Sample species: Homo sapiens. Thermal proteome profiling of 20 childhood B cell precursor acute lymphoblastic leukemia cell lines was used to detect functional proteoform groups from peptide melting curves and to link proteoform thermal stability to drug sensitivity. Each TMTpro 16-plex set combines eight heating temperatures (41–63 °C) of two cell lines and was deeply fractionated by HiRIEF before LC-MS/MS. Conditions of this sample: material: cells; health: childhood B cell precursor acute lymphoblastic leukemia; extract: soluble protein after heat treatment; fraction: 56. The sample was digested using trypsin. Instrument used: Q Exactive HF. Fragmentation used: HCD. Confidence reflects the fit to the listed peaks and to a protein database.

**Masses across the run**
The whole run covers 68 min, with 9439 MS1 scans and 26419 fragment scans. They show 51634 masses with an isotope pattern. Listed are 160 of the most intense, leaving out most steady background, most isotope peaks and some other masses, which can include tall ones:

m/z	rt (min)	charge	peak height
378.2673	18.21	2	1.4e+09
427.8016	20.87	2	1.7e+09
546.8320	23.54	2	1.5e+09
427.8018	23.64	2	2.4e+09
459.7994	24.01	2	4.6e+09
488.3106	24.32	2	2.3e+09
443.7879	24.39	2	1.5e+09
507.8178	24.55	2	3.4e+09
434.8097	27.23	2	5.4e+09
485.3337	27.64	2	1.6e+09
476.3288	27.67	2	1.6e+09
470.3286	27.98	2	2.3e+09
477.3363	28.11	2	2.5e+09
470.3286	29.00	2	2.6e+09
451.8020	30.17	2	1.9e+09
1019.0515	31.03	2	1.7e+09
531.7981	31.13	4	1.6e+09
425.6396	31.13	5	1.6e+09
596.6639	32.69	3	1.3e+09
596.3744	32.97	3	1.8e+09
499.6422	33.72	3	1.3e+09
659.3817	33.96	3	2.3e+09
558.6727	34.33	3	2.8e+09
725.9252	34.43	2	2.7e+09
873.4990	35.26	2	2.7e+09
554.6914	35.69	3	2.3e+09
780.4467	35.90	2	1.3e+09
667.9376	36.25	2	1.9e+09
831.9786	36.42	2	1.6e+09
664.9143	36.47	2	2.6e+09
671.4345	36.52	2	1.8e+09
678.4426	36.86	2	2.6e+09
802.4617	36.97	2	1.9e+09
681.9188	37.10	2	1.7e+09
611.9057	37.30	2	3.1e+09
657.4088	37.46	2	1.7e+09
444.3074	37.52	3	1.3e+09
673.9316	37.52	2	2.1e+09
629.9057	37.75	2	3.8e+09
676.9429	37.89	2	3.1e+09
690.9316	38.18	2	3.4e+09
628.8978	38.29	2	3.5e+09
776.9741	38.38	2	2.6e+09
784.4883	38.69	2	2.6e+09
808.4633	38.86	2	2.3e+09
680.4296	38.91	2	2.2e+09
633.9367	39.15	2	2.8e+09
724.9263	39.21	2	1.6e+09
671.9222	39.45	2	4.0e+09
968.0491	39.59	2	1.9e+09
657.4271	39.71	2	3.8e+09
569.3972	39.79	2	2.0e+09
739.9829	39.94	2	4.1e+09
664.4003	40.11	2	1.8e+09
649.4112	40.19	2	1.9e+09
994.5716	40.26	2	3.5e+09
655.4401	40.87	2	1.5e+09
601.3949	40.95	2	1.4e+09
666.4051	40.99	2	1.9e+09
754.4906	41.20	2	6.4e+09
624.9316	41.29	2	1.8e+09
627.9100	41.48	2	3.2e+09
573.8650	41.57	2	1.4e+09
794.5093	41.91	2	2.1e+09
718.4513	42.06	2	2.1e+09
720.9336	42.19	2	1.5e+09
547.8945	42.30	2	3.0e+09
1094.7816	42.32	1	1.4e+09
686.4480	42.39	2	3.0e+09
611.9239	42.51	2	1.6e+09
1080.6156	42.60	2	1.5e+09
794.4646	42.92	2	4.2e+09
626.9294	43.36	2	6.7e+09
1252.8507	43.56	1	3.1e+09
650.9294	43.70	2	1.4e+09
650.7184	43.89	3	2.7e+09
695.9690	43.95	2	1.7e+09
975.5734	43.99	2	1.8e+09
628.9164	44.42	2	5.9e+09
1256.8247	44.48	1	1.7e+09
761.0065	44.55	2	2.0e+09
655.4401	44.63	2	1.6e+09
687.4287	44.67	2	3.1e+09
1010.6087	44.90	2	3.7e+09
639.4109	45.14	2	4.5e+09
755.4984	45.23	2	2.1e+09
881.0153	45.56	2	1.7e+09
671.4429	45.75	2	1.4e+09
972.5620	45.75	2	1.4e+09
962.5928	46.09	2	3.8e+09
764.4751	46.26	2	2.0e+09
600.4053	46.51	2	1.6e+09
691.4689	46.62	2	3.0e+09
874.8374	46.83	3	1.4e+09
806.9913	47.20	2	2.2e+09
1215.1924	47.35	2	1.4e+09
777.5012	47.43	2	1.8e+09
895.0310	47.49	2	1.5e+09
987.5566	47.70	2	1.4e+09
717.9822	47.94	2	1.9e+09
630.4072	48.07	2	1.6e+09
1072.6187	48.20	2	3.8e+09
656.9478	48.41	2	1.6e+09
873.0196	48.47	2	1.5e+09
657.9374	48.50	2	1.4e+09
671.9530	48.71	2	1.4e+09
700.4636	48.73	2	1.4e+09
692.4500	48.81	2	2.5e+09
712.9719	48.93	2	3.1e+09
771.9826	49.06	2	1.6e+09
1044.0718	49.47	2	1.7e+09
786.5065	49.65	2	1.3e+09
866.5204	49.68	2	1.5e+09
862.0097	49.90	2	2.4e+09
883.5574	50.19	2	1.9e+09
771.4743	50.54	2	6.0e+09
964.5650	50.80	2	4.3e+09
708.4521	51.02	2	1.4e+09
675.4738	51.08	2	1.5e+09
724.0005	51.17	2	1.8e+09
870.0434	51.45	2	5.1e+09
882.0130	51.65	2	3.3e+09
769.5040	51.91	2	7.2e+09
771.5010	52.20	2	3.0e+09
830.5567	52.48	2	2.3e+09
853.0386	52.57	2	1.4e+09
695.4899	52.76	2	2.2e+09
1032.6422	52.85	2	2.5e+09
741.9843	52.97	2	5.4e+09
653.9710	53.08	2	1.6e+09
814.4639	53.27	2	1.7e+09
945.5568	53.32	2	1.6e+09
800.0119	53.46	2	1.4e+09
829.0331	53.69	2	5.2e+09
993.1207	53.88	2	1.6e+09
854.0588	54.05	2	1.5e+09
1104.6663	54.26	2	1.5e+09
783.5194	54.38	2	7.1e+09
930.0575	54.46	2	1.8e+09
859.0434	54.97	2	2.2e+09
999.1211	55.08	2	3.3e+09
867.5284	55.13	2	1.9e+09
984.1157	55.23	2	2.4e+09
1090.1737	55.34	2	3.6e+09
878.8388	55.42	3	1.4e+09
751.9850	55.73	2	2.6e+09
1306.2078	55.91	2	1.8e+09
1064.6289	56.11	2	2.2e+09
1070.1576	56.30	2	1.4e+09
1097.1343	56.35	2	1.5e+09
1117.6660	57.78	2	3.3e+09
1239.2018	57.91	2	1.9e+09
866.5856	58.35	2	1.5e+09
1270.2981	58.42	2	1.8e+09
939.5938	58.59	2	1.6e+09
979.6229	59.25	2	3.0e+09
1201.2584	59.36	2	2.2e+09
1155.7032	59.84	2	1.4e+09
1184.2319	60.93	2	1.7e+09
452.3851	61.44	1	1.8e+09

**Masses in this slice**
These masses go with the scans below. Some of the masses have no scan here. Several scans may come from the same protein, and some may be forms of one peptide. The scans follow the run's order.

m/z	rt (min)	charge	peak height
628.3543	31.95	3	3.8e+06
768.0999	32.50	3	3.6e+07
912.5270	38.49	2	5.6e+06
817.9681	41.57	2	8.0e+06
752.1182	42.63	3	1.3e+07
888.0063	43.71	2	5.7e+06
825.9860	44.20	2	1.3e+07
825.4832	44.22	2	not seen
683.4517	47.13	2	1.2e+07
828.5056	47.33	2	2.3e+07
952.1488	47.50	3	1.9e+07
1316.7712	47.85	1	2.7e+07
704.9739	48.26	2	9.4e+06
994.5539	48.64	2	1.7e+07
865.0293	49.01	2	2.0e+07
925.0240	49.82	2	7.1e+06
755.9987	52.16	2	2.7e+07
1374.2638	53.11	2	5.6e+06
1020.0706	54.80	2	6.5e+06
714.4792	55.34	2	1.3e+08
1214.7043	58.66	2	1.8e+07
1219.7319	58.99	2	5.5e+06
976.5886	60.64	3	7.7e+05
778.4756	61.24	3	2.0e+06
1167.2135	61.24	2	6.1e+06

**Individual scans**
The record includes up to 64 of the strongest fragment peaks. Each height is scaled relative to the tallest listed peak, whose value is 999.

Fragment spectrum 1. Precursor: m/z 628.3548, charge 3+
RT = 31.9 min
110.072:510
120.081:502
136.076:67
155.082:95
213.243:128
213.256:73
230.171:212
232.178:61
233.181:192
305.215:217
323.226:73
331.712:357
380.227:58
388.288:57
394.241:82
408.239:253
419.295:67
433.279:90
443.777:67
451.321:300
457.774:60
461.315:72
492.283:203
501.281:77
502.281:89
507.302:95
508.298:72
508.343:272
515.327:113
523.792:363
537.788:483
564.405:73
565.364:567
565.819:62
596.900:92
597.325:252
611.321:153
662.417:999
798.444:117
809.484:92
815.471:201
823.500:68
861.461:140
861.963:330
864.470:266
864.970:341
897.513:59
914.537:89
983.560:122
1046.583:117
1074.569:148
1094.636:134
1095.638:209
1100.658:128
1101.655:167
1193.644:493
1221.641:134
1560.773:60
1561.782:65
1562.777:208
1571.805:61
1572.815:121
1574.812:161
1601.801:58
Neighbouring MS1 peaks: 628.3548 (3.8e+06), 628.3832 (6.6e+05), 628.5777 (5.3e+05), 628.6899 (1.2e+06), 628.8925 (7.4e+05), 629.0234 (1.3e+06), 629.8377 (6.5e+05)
Peptide matches:
* (tmtpro)-RAPGEVC(cam)FPGGK(tmtpro), 0.99
Protein: Peroxisomal coenzyme A diphosphatase NUDT7 (NUDT7, P0C024)
Assignments:
F immonium 120.081
int(PG) 155.082
whole tag 305.215
y4²⁺ 331.712
b5²⁺ 408.239
y1 451.321
b6²⁺ 457.774
b1 461.315
y2 508.343
b2-NH3 515.327
b7²⁺ 537.788
y3 565.364
b8²⁺ 611.321
y4 662.417
b5-NH3 798.444
y5 809.484
b5 815.471
b6-NH3 897.513
b6 914.537
b7 1074.569
a8 1193.644
b8 1221.641

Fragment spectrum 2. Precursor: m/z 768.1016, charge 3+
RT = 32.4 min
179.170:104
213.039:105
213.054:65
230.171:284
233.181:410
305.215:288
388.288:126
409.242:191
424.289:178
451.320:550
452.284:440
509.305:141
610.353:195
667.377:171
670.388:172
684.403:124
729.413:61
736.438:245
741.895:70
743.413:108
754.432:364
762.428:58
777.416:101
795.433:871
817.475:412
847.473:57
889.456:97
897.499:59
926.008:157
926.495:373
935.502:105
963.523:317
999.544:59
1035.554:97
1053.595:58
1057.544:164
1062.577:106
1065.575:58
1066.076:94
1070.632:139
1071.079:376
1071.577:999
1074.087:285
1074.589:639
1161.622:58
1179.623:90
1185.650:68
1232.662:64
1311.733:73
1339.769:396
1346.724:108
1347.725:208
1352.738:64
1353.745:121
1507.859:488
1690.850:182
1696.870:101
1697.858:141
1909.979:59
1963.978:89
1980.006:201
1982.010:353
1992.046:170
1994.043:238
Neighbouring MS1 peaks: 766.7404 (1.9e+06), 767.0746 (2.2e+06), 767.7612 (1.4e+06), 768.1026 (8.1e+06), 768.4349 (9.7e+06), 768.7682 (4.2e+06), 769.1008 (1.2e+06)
Peptide matches:
* (tmtpro)-FGTGQPAPTAPRPPGDK(tmtpro), 0.99
Protein: TAF6-like RNA polymerase II p300/CBP-associated factor-associated factor 65 kDa subunit 6L (TAF6L, Q9Y6J9)
Assignments:
whole tag 305.215
y5²⁺ 409.242
a1 424.289
y1 451.320
b1 452.284
b2 509.305
b3 610.353
b4 667.377
y10²⁺ 670.388
b12²⁺ 743.413
y12²⁺ 754.432
p-NH3³⁺ 762.428
b5-H2O 777.416
b5 795.433
y5 817.475
y15²⁺ 897.499
y16²⁺ 926.008
b16²⁺ 926.495
b7 963.523
y7-NH3 1053.595
y7 1070.632
b9 1161.622
b10 1232.662
y10 1339.769
y12 1507.859

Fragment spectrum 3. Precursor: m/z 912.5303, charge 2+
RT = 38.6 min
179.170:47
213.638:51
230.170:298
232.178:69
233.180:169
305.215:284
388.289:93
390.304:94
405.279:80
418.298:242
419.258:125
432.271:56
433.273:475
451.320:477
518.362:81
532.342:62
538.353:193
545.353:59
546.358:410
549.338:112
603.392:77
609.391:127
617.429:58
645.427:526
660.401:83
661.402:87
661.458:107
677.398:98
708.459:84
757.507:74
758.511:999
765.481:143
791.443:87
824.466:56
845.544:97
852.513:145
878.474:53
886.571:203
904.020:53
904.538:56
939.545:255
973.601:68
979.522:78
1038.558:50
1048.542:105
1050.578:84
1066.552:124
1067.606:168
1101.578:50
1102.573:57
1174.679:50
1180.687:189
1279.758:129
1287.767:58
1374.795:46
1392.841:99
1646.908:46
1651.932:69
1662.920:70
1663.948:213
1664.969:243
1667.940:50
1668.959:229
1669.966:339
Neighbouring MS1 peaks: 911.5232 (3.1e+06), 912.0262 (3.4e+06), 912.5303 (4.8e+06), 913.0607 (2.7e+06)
Peptide matches:
* (tmtpro)-LMQNSTSPPLK(tmtpro), 0.99
Protein: Phospholipid-transporting ATPase IA (ATP8A1, Q9Y2Q0)
Assignments:
whole tag 305.215
a1 390.304
b1 418.298
y1 451.320
b2 549.338
y3 661.458
b3 677.398
y4 758.511
b4 791.443
y5 845.544
b5 878.474
p-NH3²⁺ 904.020
b6 979.522
a7 1038.558
b7-H2O 1048.542
b7 1066.552

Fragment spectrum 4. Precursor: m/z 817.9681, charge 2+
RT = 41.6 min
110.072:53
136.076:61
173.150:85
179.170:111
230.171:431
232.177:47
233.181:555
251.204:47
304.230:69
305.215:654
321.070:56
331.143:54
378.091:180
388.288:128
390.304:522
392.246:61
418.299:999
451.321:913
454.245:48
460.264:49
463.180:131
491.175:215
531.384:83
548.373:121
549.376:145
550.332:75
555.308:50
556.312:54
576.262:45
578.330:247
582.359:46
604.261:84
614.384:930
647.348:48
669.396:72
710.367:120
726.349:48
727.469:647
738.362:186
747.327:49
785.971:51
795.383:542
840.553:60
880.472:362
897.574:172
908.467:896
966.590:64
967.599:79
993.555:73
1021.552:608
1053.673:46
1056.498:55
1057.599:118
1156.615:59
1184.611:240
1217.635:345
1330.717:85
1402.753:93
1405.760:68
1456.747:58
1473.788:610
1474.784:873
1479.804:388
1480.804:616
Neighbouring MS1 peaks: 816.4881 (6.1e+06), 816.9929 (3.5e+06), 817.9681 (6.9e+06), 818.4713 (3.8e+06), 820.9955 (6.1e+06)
Peptide matches:
* (tmtpro)-IC(cam)C(cam)GIIYK(tmtpro), 0.99
Protein: SIN3-HDAC complex-associated factor (SINHCAF, Q9NP50)
Assignments:
Y immonium 136.076
whole tag 305.215
int(C(cam)C(cam)) 321.070
int(C(cam)GI) 331.143
int(C(cam)C(cam)G) 378.091
a1 390.304
b1 418.299
y1 451.321
int(C(cam)C(cam)GI) 491.175
a2 550.332
b2 578.330
y2 614.384
a3 710.367
y3 727.469
b3 738.362
b4 795.383
y4 840.553
a5 880.472
y5 897.574
b5 908.467
a6 993.555
b6 1021.552
y6 1057.599
a7 1156.615
b7 1184.611
y7 1217.635

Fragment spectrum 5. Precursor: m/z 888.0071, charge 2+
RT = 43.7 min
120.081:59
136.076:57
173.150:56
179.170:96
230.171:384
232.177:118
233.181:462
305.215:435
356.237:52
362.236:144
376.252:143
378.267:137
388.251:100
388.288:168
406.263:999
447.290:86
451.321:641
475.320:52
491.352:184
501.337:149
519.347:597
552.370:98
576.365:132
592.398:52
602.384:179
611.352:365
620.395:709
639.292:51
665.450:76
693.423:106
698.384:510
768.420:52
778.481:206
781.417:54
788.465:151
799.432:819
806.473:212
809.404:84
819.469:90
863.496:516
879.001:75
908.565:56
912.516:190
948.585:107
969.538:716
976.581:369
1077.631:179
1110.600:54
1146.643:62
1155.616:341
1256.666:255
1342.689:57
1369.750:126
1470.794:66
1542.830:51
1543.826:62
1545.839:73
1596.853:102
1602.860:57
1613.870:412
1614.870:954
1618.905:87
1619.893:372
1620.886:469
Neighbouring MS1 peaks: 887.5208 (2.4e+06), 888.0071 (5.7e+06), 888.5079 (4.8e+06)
Peptide matches:
* (tmtpro)-TITWGITSC(cam)K(tmtpro), 0.99
Protein: Transformation/transcription domain-associated protein (TRRAP, Q9Y4A5)
Assignments:
whole tag 305.215
a1 378.267
b1 406.263
y1 451.321
a2 491.352
b2-H2O 501.337
b2 519.347
a3 592.398
b3-H2O 602.384
y2 611.352
b3 620.395
y3 698.384
a4 778.481
y4-H2O 781.417
b4-H2O 788.465
y4 799.432
b4 806.473
b5 863.496
p-H2O²⁺ 879.001
y5 912.516
a6 948.585
y6 969.538
b6 976.581
b7 1077.631
b8-H2O 1146.643
y7 1155.616
y8 1256.666
y9 1369.750

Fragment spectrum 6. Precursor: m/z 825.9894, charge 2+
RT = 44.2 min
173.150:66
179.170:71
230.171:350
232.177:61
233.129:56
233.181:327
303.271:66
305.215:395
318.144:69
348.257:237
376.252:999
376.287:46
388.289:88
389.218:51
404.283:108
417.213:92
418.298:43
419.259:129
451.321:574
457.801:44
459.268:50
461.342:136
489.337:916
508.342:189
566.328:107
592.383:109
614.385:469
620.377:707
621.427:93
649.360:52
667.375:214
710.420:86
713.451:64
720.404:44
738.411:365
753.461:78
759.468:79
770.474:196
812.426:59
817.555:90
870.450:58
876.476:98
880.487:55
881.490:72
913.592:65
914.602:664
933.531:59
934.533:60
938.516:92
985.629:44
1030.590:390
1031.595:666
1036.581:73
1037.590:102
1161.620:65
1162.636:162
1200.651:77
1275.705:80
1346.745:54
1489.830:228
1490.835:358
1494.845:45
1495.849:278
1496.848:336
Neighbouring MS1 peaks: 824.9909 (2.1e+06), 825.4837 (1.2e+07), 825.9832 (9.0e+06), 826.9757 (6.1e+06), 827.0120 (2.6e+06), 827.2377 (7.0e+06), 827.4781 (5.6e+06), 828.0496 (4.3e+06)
Peptide matches:
* (tmtpro)-AIMPYGVYK(tmtpro) as its M+1 isotope, 0.99
Protein: Isoform ATE1-2 of Arginyl-tRNA--protein transferase 1 (ATE1, O95260-2) (or a close relative)
Assignments:
whole tag 305.215
int(PYG) 318.144
a1 348.257
b1 376.252
int(PYGV) 417.213
y1 451.321
a2 461.342
b2 489.337
a3 592.383
y2 614.385
b3 620.377
y3 713.451
y4 770.474
b5 880.487
b5 iso1 881.490
y5 933.531
y5 iso1 934.533
y6 1030.590
y6 iso1 1031.595
b7 1036.581
b7 iso1 1037.590

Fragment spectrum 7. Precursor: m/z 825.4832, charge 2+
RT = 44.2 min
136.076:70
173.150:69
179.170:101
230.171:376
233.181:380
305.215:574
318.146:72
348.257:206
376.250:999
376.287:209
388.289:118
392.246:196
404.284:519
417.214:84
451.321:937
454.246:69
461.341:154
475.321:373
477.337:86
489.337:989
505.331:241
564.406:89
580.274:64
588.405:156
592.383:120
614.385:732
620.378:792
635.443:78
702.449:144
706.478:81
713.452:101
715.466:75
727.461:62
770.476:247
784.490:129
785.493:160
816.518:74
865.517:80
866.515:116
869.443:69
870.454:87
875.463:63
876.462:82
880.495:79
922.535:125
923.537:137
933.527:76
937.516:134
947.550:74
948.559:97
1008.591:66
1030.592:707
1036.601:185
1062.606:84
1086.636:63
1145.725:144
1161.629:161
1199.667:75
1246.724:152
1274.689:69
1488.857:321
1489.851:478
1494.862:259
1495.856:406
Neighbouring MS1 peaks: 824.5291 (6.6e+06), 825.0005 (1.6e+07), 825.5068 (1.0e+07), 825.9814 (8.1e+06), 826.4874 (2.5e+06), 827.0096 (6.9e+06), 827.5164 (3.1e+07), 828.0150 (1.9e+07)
Peptide matches:
* (tmtpro)-AIMPYGVYK(tmtpro), 0.99
Protein: Isoform ATE1-2 of Arginyl-tRNA--protein transferase 1 (ATE1, O95260-2) (or a close relative)
Assignments:
Y immonium 136.076
whole tag 305.215
int(PYG) 318.146
a1 348.257
b1 376.250
int(PYGV) 417.214
y1 451.321
a2 461.341
b2 489.337
int(PYGVY) 580.274
a3 592.383
y2 614.385
b3 620.378
y3 713.452
y4 770.476
b5 880.495
b6 937.516
y6 1030.592
y7 1161.629

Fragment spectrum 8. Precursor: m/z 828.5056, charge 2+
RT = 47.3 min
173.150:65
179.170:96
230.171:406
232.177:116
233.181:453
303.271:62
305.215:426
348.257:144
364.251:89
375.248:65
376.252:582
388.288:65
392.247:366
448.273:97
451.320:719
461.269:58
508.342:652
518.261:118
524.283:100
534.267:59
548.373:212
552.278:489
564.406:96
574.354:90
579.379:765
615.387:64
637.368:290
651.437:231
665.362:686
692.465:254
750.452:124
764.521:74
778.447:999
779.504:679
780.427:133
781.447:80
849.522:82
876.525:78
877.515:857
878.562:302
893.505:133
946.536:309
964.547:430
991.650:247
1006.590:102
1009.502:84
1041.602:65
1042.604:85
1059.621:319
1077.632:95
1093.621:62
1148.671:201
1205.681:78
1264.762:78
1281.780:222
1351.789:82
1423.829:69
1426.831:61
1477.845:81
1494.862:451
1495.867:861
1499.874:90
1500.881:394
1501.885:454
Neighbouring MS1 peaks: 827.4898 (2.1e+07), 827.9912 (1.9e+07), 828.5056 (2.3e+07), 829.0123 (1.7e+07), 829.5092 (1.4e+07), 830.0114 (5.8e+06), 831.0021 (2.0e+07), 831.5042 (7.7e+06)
Peptide matches:
* (tmtpro)-SC(cam)ILVSIAGK(tmtpro), 0.99
Protein: Integrator complex subunit 11 (INTS11, Q5TA45)
Assignments:
whole tag 305.215
a1 364.251
b1 392.247
y1 451.320
y2 508.342
a2 524.283
b2-H2O 534.267
b2 552.278
y3 579.379
a3 637.368
b3 665.362
y4 692.465
a4 750.452
b4 778.447
y5 779.504
a5 849.522
b5 877.515
y6 878.562
b6-H2O 946.536
b6 964.547
y7 991.650
b7-H2O 1059.621
b7 1077.632
b8 1148.671
b9 1205.681
y9 1264.762

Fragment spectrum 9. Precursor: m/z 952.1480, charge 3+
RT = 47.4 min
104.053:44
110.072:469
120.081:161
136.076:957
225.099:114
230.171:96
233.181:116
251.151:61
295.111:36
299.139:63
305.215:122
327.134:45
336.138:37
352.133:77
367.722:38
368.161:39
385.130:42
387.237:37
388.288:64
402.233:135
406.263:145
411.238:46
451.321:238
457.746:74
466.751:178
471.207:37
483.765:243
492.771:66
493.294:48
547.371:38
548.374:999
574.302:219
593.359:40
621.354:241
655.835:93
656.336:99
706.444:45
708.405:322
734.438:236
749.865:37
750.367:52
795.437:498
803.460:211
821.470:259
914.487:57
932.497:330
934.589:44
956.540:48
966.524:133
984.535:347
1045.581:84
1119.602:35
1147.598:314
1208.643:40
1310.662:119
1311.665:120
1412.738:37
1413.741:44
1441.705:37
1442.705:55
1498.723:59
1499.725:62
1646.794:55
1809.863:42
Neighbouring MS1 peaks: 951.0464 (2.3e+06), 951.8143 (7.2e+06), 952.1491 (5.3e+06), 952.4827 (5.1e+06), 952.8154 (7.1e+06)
Peptide matches:
* (tmtpro)-TSQLSYYYMGFYIHSC(cam)PK(tmtpro) as its M+1 isotope, 0.99
Protein: Isoform ATE1-2 of Arginyl-tRNA--protein transferase 1 (ATE1, O95260-2) (or a close relative)
Assignments:
M immonium 104.053
H immonium 110.072
F immonium 120.081
Y immonium 136.076
int(HS) 225.099
int(IH) 251.151
int(YM) 295.111
int(YY-CO) 299.139
whole tag 305.215
int(YY) 327.134
int(MGF) 336.138
int(YMG) 352.133
int(GFY) 368.161
int(HSC(cam)) 385.130
b1 406.263
y1 451.321
y5-H2O²⁺ 457.746
y5²⁺ 466.751
b2 493.294
y2 548.374
a3 593.359
b3 621.354
a4 706.444
y3 708.405
b4 734.438
y4 795.437
b5-H2O 803.460
b5 821.470
y5-H2O 914.487
y5 932.497
a6 956.540
b6-H2O 966.524
b6 984.535
y6 1045.581
a7 1119.602
b7 1147.598
y7 1208.643
b8 1310.662
b8 iso1 1311.665
y9 1412.738
y9 iso1 1413.741
b9 1441.705
b9 iso1 1442.705
b10 1498.723
b10 iso1 1499.725

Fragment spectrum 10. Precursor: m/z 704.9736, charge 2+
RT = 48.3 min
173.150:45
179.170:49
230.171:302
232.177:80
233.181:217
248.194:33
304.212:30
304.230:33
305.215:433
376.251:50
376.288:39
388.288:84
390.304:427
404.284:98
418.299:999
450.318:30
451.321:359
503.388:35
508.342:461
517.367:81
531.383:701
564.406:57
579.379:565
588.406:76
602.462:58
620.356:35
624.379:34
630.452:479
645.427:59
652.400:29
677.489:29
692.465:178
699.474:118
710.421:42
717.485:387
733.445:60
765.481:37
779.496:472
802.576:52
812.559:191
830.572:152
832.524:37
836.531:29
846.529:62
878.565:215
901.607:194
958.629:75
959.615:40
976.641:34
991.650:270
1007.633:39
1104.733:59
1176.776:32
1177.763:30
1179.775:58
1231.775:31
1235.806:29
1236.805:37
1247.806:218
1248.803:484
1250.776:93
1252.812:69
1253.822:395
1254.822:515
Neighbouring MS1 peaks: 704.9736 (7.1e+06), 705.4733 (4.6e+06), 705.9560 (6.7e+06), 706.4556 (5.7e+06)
Compared with scan 8, the neutral mass is about 247.06 Da lighter. The peaks in common include that scan's y1, y2, y3, y4, y5, y6 and y7. Moved by the same mass: scan 8's b3 to 418.299 (b1 here), b4 to 531.383 (b2 here), b5 to 630.452 (b3 here), b6 to 717.485 (b4 here), b7 to 830.572 (b5 here).
Peptide matches:
* (tmtpro)-ILVSIAGK(tmtpro), 0.99
Protein: Integrator complex subunit 11 (INTS11, Q5TA45)
Assignments:
whole tag 305.215
a1 390.304
b1 418.299
y1 451.321
a2 503.388
y2 508.342
b2 531.383
y3 579.379
a3 602.462
b3 630.452
y4 692.465
b4-H2O 699.474
b4 717.485
y5 779.496
a5 802.576
b5-H2O 812.559
b5 830.572
y6 878.565
b6 901.607
b7 958.629
y7 991.650

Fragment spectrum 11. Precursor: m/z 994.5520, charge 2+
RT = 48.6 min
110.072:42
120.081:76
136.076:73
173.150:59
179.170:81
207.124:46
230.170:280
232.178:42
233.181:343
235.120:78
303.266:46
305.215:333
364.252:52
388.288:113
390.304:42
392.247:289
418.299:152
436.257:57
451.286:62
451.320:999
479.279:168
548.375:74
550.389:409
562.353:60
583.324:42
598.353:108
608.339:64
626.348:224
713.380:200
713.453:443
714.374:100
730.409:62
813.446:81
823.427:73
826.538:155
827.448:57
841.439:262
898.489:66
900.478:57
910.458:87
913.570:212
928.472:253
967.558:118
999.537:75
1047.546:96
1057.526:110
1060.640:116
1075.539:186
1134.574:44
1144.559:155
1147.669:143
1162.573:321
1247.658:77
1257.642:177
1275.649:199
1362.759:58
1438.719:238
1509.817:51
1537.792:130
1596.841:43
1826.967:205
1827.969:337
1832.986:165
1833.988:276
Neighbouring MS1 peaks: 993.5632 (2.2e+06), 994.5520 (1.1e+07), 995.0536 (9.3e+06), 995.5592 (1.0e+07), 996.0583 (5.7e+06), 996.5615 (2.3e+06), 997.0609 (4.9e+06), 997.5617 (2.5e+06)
Peptide matches:
* (tmtpro)-SSFSQSFSLYVK(tmtpro), 0.99
Protein: Isoform ATE1-2 of Arginyl-tRNA--protein transferase 1 (ATE1, O95260-2)
Assignments:
F immonium 120.081
Y immonium 136.076
whole tag 305.215
a1 364.252
b1 392.247
a2 451.286
y1 451.320
b2 479.279
y2 550.389
a3 598.353
b3-H2O 608.339
b3 626.348
b4 713.380
y3 713.453
a5 813.446
b5-H2O 823.427
y4 826.538
b5 841.439
a6 900.478
b6-H2O 910.458
y5 913.570
b6 928.472
a7 1047.546
b7-H2O 1057.526
y6 1060.640
b7 1075.539
a8 1134.574
b8-H2O 1144.559
y7 1147.669
b8 1162.573
a9 1247.658
b9-H2O 1257.642
b9 1275.649
y9 1362.759
b10 1438.719
y10 1509.817
b11 1537.792

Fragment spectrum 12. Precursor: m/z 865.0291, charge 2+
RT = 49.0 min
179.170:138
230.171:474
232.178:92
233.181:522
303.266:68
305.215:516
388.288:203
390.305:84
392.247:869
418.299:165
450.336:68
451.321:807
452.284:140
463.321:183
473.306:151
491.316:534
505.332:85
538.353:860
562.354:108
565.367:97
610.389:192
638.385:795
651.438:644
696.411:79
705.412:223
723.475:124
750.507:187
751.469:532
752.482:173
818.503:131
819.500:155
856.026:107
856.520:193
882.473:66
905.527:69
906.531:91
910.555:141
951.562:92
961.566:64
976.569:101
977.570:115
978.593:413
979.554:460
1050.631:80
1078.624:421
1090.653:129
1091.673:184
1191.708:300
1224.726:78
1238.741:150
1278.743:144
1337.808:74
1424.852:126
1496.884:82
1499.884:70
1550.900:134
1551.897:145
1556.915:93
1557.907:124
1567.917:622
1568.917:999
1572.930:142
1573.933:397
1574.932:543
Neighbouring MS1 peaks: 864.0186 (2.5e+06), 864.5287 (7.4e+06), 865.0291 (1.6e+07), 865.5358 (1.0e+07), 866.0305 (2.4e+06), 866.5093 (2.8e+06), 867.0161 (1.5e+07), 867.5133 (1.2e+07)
Peptide matches:
* (tmtpro)-SVFINNVLSK(tmtpro), 0.99
Protein: Protein ELYS (AHCTF1, Q8WYP5)
Assignments:
whole tag 305.215
b1 392.247
y1 451.321
a2 463.321
b2-H2O 473.306
b2 491.316
y2 538.353
a3 610.389
b3 638.385
y3 651.438
a4 723.475
y4 750.507
b4 751.469
p-H2O²⁺ 856.026
p-NH3²⁺ 856.520
a6 951.562
y6-NH3 961.566
y6 978.593
b6 979.554
a7 1050.631
b7 1078.624
y7 1091.673
b8 1191.708
y8 1238.741
b9 1278.743
y9 1337.808

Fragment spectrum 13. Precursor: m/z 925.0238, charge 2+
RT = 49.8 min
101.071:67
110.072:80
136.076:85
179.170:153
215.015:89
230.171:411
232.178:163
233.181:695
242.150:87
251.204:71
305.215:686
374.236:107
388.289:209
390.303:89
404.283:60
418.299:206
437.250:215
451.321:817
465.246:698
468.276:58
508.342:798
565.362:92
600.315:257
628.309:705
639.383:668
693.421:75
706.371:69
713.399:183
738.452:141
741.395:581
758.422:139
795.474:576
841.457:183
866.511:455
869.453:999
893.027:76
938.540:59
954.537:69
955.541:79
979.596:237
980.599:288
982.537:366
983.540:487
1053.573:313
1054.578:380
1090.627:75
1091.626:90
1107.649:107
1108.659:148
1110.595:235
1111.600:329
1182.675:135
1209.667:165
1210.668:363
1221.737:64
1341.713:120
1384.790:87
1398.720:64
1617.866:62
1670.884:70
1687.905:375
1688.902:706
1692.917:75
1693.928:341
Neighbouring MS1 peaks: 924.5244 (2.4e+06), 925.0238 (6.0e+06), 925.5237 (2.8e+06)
Peptide matches:
* (tmtpro)-C(cam)YLQLAGVMGK(tmtpro) as its M+1 isotope, 0.99
Protein: Transformation/transcription domain-associated protein (TRRAP, Q9Y4A5)
Assignments:
Q immonium 101.071
Y immonium 136.076
int(LQ) 242.150
whole tag 305.215
a1 437.250
y1 451.321
b1 465.246
y2 508.342
a2 600.315
b2 628.309
y3 639.383
a3 713.399
y4 738.452
b3 741.395
y5 795.474
a4 841.457
y6 866.511
b4 869.453
a5 954.537
a5 iso1 955.541
y7 979.596
y7 iso1 980.599
b5 982.537
b5 iso1 983.540
b6 1053.573
b6 iso1 1054.578
y8-NH3 1090.627
y8-NH3 iso1 1091.626
y8 1107.649
y8 iso1 1108.659
b7 1110.595
b7 iso1 1111.600
b8 1209.667
b8 iso1 1210.668

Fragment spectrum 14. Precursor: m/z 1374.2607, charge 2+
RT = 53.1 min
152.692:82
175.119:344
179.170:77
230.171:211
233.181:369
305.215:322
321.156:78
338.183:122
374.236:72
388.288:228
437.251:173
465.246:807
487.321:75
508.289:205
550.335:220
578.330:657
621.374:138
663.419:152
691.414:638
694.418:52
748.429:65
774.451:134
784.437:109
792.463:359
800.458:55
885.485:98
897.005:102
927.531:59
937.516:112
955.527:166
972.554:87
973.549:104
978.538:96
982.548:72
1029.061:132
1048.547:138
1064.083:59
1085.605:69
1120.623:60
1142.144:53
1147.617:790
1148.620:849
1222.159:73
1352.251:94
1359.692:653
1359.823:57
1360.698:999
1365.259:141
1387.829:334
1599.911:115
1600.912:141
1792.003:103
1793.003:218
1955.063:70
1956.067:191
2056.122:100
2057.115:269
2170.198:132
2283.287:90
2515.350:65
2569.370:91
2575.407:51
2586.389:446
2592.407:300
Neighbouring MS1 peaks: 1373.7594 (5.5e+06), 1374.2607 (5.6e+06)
Peptide matches:
* (tmtpro)-C(cam)LLTYK(tmtpro)PDVYTYLGIYR as its M+1 isotope, 0.99
Protein: UPF0696 protein C11orf68 (C11orf68, Q9H3H3)
Assignments:
y1 175.119
whole tag 305.215
y2-NH3 321.156
y2 338.183
a1 437.251
b1 465.246
y4 508.289
a2 550.335
b2 578.330
y5 621.374
a3 663.419
b3 691.414
b4-H2O 774.451
y6 784.437
b4 792.463
b8²⁺ 800.458
y7 885.485
a5 927.531
b5-H2O 937.516
b5 955.527
y8 1048.547
y9 1147.617
y9 iso1 1148.620
y11 1359.692
y11 iso1 1360.698
p-NH3²⁺ 1365.259
b6 1387.829
b8 1599.911
b8 iso1 1600.912
y12 1792.003
y12 iso1 1793.003
y13 1955.063
y13 iso1 1956.067
y14 2056.122
y14 iso1 2057.115

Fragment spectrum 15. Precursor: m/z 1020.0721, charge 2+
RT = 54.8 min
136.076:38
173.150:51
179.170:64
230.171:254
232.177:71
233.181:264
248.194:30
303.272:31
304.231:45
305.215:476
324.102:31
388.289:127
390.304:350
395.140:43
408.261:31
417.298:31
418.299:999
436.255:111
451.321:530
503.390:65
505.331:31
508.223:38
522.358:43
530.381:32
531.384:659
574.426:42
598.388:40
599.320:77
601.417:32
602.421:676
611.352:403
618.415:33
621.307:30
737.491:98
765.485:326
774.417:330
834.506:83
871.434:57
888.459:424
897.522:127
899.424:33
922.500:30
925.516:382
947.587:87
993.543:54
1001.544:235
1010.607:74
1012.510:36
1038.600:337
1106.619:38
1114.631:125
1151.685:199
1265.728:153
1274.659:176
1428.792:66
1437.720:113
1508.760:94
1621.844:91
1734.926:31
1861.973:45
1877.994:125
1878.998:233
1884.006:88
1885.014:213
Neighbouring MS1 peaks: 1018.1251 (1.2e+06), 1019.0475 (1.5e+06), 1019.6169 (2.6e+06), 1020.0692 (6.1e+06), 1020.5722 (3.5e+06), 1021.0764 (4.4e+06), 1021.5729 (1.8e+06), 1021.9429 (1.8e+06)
Peptide matches:
* (tmtpro)-LLAYC(cam)LLNYC(cam)K(tmtpro), 0.99
Protein: Transformation/transcription domain-associated protein (TRRAP, Q9Y4A5)
Assignments:
Y immonium 136.076
whole tag 305.215
int(YC(cam)) 324.102
a1 390.304
int(AYC(cam)) 395.140
b1 418.299
y1 451.321
a2 503.390
int(LAYC(cam)) 508.223
b2 531.384
a3 574.426
b3 602.421
y2 611.352
a4 737.491
b4 765.485
y3 774.417
y4-NH3 871.434
y4 888.459
a5 897.522
b5 925.516
y5 1001.544
a6 1010.607
b6 1038.600
y6 1114.631
b7 1151.685
b8 1265.728
y7 1274.659
b9 1428.792
y8 1437.720
y9 1508.760
y10 1621.844

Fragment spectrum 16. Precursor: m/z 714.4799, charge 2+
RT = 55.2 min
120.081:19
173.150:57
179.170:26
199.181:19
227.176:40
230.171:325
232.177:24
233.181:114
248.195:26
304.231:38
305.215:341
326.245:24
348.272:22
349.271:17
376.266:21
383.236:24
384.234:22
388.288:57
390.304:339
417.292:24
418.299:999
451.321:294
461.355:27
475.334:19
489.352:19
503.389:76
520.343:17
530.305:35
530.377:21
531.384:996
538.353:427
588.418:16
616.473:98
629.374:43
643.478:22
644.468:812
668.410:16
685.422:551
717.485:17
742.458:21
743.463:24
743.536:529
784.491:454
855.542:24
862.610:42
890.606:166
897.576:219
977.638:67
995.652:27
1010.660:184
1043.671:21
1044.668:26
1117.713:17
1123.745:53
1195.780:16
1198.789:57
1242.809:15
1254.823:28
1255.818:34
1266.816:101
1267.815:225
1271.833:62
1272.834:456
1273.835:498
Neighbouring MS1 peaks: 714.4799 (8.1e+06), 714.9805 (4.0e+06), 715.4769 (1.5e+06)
Peptide matches:
* (tmtpro)-LLIVFSK(tmtpro), 0.50
* (tmtpro)-ILLVFSK(tmtpro), 0.50
I/L variants: identical fragment masses.
Protein: Transforming protein RhoA (RHOA, P61586) (or a close relative)
Assignments, assuming the first:
F immonium 120.081
int(LI-CO) 199.181
int(LI) 227.176
whole tag 305.215
int(LIV) 326.245
y4-NH3²⁺ 384.234
a1 390.304
b1 418.299
y1 451.321
a2 503.389
y2-H2O 520.343
b2 531.384
y2 538.353
a3 616.473
b3 644.468
y3 685.422
b4 743.536
y4 784.491
a5 862.610
b5 890.606
y5 897.576
b6 977.638
y6 1010.660

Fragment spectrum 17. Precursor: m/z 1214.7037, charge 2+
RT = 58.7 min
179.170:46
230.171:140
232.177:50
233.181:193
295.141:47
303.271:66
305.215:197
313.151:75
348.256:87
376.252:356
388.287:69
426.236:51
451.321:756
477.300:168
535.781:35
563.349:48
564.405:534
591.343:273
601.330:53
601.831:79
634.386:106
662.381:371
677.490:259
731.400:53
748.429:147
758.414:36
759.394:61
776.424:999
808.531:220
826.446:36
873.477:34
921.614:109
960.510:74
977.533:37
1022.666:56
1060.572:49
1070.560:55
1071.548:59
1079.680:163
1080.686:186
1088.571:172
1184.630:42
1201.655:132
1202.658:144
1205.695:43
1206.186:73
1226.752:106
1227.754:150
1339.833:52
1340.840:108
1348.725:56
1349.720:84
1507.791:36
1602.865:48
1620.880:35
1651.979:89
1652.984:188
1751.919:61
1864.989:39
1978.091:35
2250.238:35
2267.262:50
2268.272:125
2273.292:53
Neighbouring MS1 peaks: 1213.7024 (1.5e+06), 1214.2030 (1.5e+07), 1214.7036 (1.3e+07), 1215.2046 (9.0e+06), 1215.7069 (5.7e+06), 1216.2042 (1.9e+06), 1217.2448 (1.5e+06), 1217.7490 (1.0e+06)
Peptide matches:
* (tmtpro)-ATNANPSQLFGTLMILK(tmtpro) as its M+1 isotope, 0.99
Protein: Transformation/transcription domain-associated protein (TRRAP, Q9Y4A5)
Assignments:
int(PSQ-H2O) 295.141
whole tag 305.215
int(PSQ) 313.151
a1 348.256
b1 376.252
int(PSQL) 426.236
y1 451.321
b2 477.300
a3 563.349
y2 564.405
b3 591.343
a4 634.386
b4 662.381
y3 677.490
a5 748.429
b5-H2O 758.414
b5-NH3 759.394
b5 776.424
y4 808.531
b6 873.477
y5 921.614
b7 960.510
y6 1022.666
a8 1060.572
b8-H2O 1070.560
b8-NH3 1071.548
y7 1079.680
y7 iso1 1080.686
b8 1088.571
b9-NH3 1184.630
b9 1201.655
b9 iso1 1202.658
p-NH3²⁺ 1205.695
y8 1226.752
y8 iso1 1227.754
y9 1339.833
y9 iso1 1340.840
b10 1348.725
b10 iso1 1349.720
y12 1651.979
y12 iso1 1652.984

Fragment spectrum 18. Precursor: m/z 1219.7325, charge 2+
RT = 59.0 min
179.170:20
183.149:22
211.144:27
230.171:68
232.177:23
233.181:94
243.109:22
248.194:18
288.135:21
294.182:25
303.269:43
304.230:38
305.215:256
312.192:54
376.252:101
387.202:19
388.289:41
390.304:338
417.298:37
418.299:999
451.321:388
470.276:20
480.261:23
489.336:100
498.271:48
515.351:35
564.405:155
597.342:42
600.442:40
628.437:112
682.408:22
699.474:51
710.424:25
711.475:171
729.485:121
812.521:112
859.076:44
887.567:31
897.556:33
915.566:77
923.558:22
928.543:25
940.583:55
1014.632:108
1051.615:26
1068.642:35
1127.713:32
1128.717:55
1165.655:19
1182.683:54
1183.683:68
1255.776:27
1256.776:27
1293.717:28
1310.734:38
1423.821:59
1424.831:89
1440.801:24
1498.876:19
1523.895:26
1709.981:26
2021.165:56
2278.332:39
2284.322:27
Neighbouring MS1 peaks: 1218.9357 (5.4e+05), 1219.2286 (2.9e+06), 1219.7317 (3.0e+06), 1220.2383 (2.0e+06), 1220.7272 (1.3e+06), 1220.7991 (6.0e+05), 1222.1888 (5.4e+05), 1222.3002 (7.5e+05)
Peptide matches:
* (tmtpro)-LPLTWVLQNQQTFLK(tmtpro) as its M+1 isotope, 0.99
Protein: Transformation/transcription domain-associated protein (TRRAP, Q9Y4A5)
Assignments:
int(PL-CO) 183.149
int(PL) 211.144
int(QN) 243.109
int(TW) 288.135
int(PLT-H2O) 294.182
whole tag 305.215
int(PLT) 312.192
int(TWV) 387.202
a1 390.304
b1 418.299
y1 451.321
int(PLTW) 498.271
b2 515.351
y2 564.405
int(PLTWV) 597.342
a3 600.442
b3 628.437
int(PLTWVL) 710.424
y3 711.475
b4 729.485
y4 812.521
a5 887.567
b5-H2O 897.556
b5 915.566
y5-NH3 923.558
y5 940.583
b6 1014.632
y6-NH3 1051.615
y6 1068.642
b7 1127.713
b7 iso1 1128.717
y7-NH3 1165.655
y7 1182.683
y7 iso1 1183.683
b8 1255.776
b8 iso1 1256.776
y8-NH3 1293.717
y8 1310.734
y9 1423.821
y9 iso1 1424.831

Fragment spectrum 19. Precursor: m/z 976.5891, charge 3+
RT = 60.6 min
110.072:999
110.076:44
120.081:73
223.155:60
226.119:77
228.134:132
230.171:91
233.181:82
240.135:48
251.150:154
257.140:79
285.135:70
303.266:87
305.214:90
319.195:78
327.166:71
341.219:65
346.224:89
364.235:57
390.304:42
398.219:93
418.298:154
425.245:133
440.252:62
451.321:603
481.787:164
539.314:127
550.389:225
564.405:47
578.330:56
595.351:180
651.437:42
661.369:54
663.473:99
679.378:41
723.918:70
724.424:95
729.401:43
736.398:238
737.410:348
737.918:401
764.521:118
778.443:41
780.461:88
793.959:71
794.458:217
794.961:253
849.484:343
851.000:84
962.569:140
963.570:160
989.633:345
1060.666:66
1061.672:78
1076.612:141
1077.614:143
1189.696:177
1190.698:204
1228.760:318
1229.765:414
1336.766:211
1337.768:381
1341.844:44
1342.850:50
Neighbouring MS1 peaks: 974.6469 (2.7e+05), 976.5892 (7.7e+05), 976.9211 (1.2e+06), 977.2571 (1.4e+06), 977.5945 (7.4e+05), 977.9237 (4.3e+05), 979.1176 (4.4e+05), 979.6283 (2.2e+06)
Peptide matches:
* (tmtpro)-IC(cam)SAIINLFHLIPAAPQTLVK(tmtpro), 0.99
Protein: Transformation/transcription domain-associated protein (TRRAP, Q9Y4A5)
Assignments:
H immonium 110.072
F immonium 120.081
int(HL-CO) 223.155
int(PQ) 226.119
int(IN) 228.134
int(PAA) 240.135
int(HL) 251.150
int(FH-CO) 257.140
int(FH) 285.135
whole tag 305.214
int(PQT) 327.166
int(IIN) 341.219
int(HLI) 364.235
a1 390.304
int(LFH) 398.219
b1 418.298
int(PQTL) 440.252
y1 451.321
y2 550.389
b2 578.330
y3 663.473
b4 736.398
b10²⁺ 737.410
b10²⁺ iso1 737.918
y4 764.521
b11²⁺ 793.959
b5 849.484
b6 962.569
b6 iso1 963.570
y6 989.633
y7 1060.666
y7 iso1 1061.672
b7 1076.612
b7 iso1 1077.614
b8 1189.696
b8 iso1 1190.698
y9 1228.760
y9 iso1 1229.765
b9 1336.766
y10 1341.844
y10 iso1 1342.850

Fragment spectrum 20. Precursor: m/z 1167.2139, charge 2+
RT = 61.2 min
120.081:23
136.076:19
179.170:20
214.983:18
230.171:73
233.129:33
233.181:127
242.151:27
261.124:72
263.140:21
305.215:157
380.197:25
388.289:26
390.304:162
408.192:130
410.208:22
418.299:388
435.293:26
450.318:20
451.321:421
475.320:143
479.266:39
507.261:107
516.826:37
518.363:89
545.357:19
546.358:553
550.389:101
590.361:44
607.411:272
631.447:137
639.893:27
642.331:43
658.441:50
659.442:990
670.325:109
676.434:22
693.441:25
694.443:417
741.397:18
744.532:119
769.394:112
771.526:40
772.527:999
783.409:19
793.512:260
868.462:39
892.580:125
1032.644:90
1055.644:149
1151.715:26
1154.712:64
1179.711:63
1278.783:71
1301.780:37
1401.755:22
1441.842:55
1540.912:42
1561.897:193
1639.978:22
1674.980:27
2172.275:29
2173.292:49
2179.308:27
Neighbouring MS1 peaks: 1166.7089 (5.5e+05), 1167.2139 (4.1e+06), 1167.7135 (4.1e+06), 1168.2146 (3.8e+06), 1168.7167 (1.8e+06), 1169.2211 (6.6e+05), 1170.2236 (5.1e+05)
Peptide matches:
* (tmtpro)-IGALLPYFVYVVSGVK(tmtpro), 0.99
Protein: TAF6-like RNA polymerase II p300/CBP-associated factor-associated factor 65 kDa subunit 6L (TAF6L, Q9Y6J9)
Assignments:
F immonium 120.081
Y immonium 136.076
int(PY-CO) 233.129
int(GAL) 242.151
int(PY) 261.124
int(VY) 263.140
whole tag 305.215
a1 390.304
int(PYF) 408.192
int(YFV) 410.208
b1 418.299
y1 451.321
b2 475.320
int(PYFV) 507.261
a3 518.363
b3 546.358
y2 550.389
y3 607.411
a4 631.447
b4 659.442
int(PYFVY) 670.325
y4-H2O 676.434
y4 694.443
a5 744.532
int(PYFVYV) 769.394
b5 772.527
y5 793.512
y6 892.580
b7 1032.644
y7 1055.644
a8 1151.715
y8 1154.712
b8 1179.711
b9 1278.783
y9 1301.780
b10 1441.842
b11 1540.912
y11 1561.897
b12 1639.978
y12 1674.980

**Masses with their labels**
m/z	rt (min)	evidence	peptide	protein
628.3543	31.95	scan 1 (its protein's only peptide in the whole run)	(tmtpro)-RAPGEVC(cam)FPGGK(tmtpro)	NUDT7 (rests on one peptide)
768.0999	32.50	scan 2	(tmtpro)-FGTGQPAPTAPRPPGDK(tmtpro)	TAF6L
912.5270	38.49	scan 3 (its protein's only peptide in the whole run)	(tmtpro)-LMQNSTSPPLK(tmtpro)	ATP8A1 (rests on one peptide)
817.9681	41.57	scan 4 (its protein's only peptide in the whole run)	(tmtpro)-IC(cam)C(cam)GIIYK(tmtpro)	SINHCAF (rests on one peptide)
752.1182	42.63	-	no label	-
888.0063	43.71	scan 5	(tmtpro)-TITWGITSC(cam)K(tmtpro)	TRRAP
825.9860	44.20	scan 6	(tmtpro)-AIMPYGVYK(tmtpro) as its M+1 isotope	ATE1 (or a close relative)
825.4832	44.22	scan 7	(tmtpro)-AIMPYGVYK(tmtpro)	ATE1 (or a close relative)
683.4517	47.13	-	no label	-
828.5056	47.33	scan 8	(tmtpro)-SC(cam)ILVSIAGK(tmtpro)	INTS11
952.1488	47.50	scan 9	(tmtpro)-TSQLSYYYMGFYIHSC(cam)PK(tmtpro) as its M+1 isotope	ATE1 (or a close relative)
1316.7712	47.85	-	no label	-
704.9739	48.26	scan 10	(tmtpro)-ILVSIAGK(tmtpro)	INTS11
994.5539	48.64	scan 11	(tmtpro)-SSFSQSFSLYVK(tmtpro)	ATE1
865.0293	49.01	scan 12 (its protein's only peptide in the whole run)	(tmtpro)-SVFINNVLSK(tmtpro)	AHCTF1 (rests on one peptide)
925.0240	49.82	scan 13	(tmtpro)-C(cam)YLQLAGVMGK(tmtpro) as its M+1 isotope	TRRAP
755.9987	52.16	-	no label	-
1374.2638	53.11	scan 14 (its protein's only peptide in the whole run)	(tmtpro)-C(cam)LLTYK(tmtpro)PDVYTYLGIYR as its M+1 isotope	C11orf68 (rests on one peptide)
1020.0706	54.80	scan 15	(tmtpro)-LLAYC(cam)LLNYC(cam)K(tmtpro)	TRRAP
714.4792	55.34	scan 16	(tmtpro)-LLIVFSK(tmtpro) (I or L uncertain)	RHOA (or a close relative)
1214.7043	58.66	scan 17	(tmtpro)-ATNANPSQLFGTLMILK(tmtpro) as its M+1 isotope	TRRAP
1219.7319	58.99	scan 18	(tmtpro)-LPLTWVLQNQQTFLK(tmtpro) as its M+1 isotope	TRRAP
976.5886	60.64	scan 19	(tmtpro)-IC(cam)SAIINLFHLIPAAPQTLVK(tmtpro)	TRRAP
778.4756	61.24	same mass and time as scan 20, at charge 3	(tmtpro)-IGALLPYFVYVVSGVK(tmtpro)	TAF6L
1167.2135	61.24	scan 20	(tmtpro)-IGALLPYFVYVVSGVK(tmtpro)	TAF6L

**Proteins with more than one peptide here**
- Scans 2 and 20: 2 peptides of TAF6-like RNA polymerase II p300/CBP-associated factor-associated factor 65 kDa subunit 6L (TAF6L, Q9Y6J9). These scans cover residues 189-204 and 456-472 of its 622 residues.
- Scans 5, 13, 15, 17, 18 and 19: 6 peptides of Transformation/transcription domain-associated protein (TRRAP, Q9Y4A5). These scans cover residues 559-568, 1171-1185, 1513-1533, 1695-1705, 2260-2276 and 3085-3095 of its 3859 residues.
- Scans 6, 7, 9 and 11: 3 peptides of Isoform ATE1-2 of Arginyl-tRNA--protein transferase 1 (ATE1, O95260-2). These scans cover residues 286-297, 398-415 and 478-486 of its 518 residues. 2 of the peptides could also come from a close relative.
- Scans 8 and 10: 2 peptides of Integrator complex subunit 11 (INTS11, Q5TA45). These scans cover residues 18-27 of its 600 residues.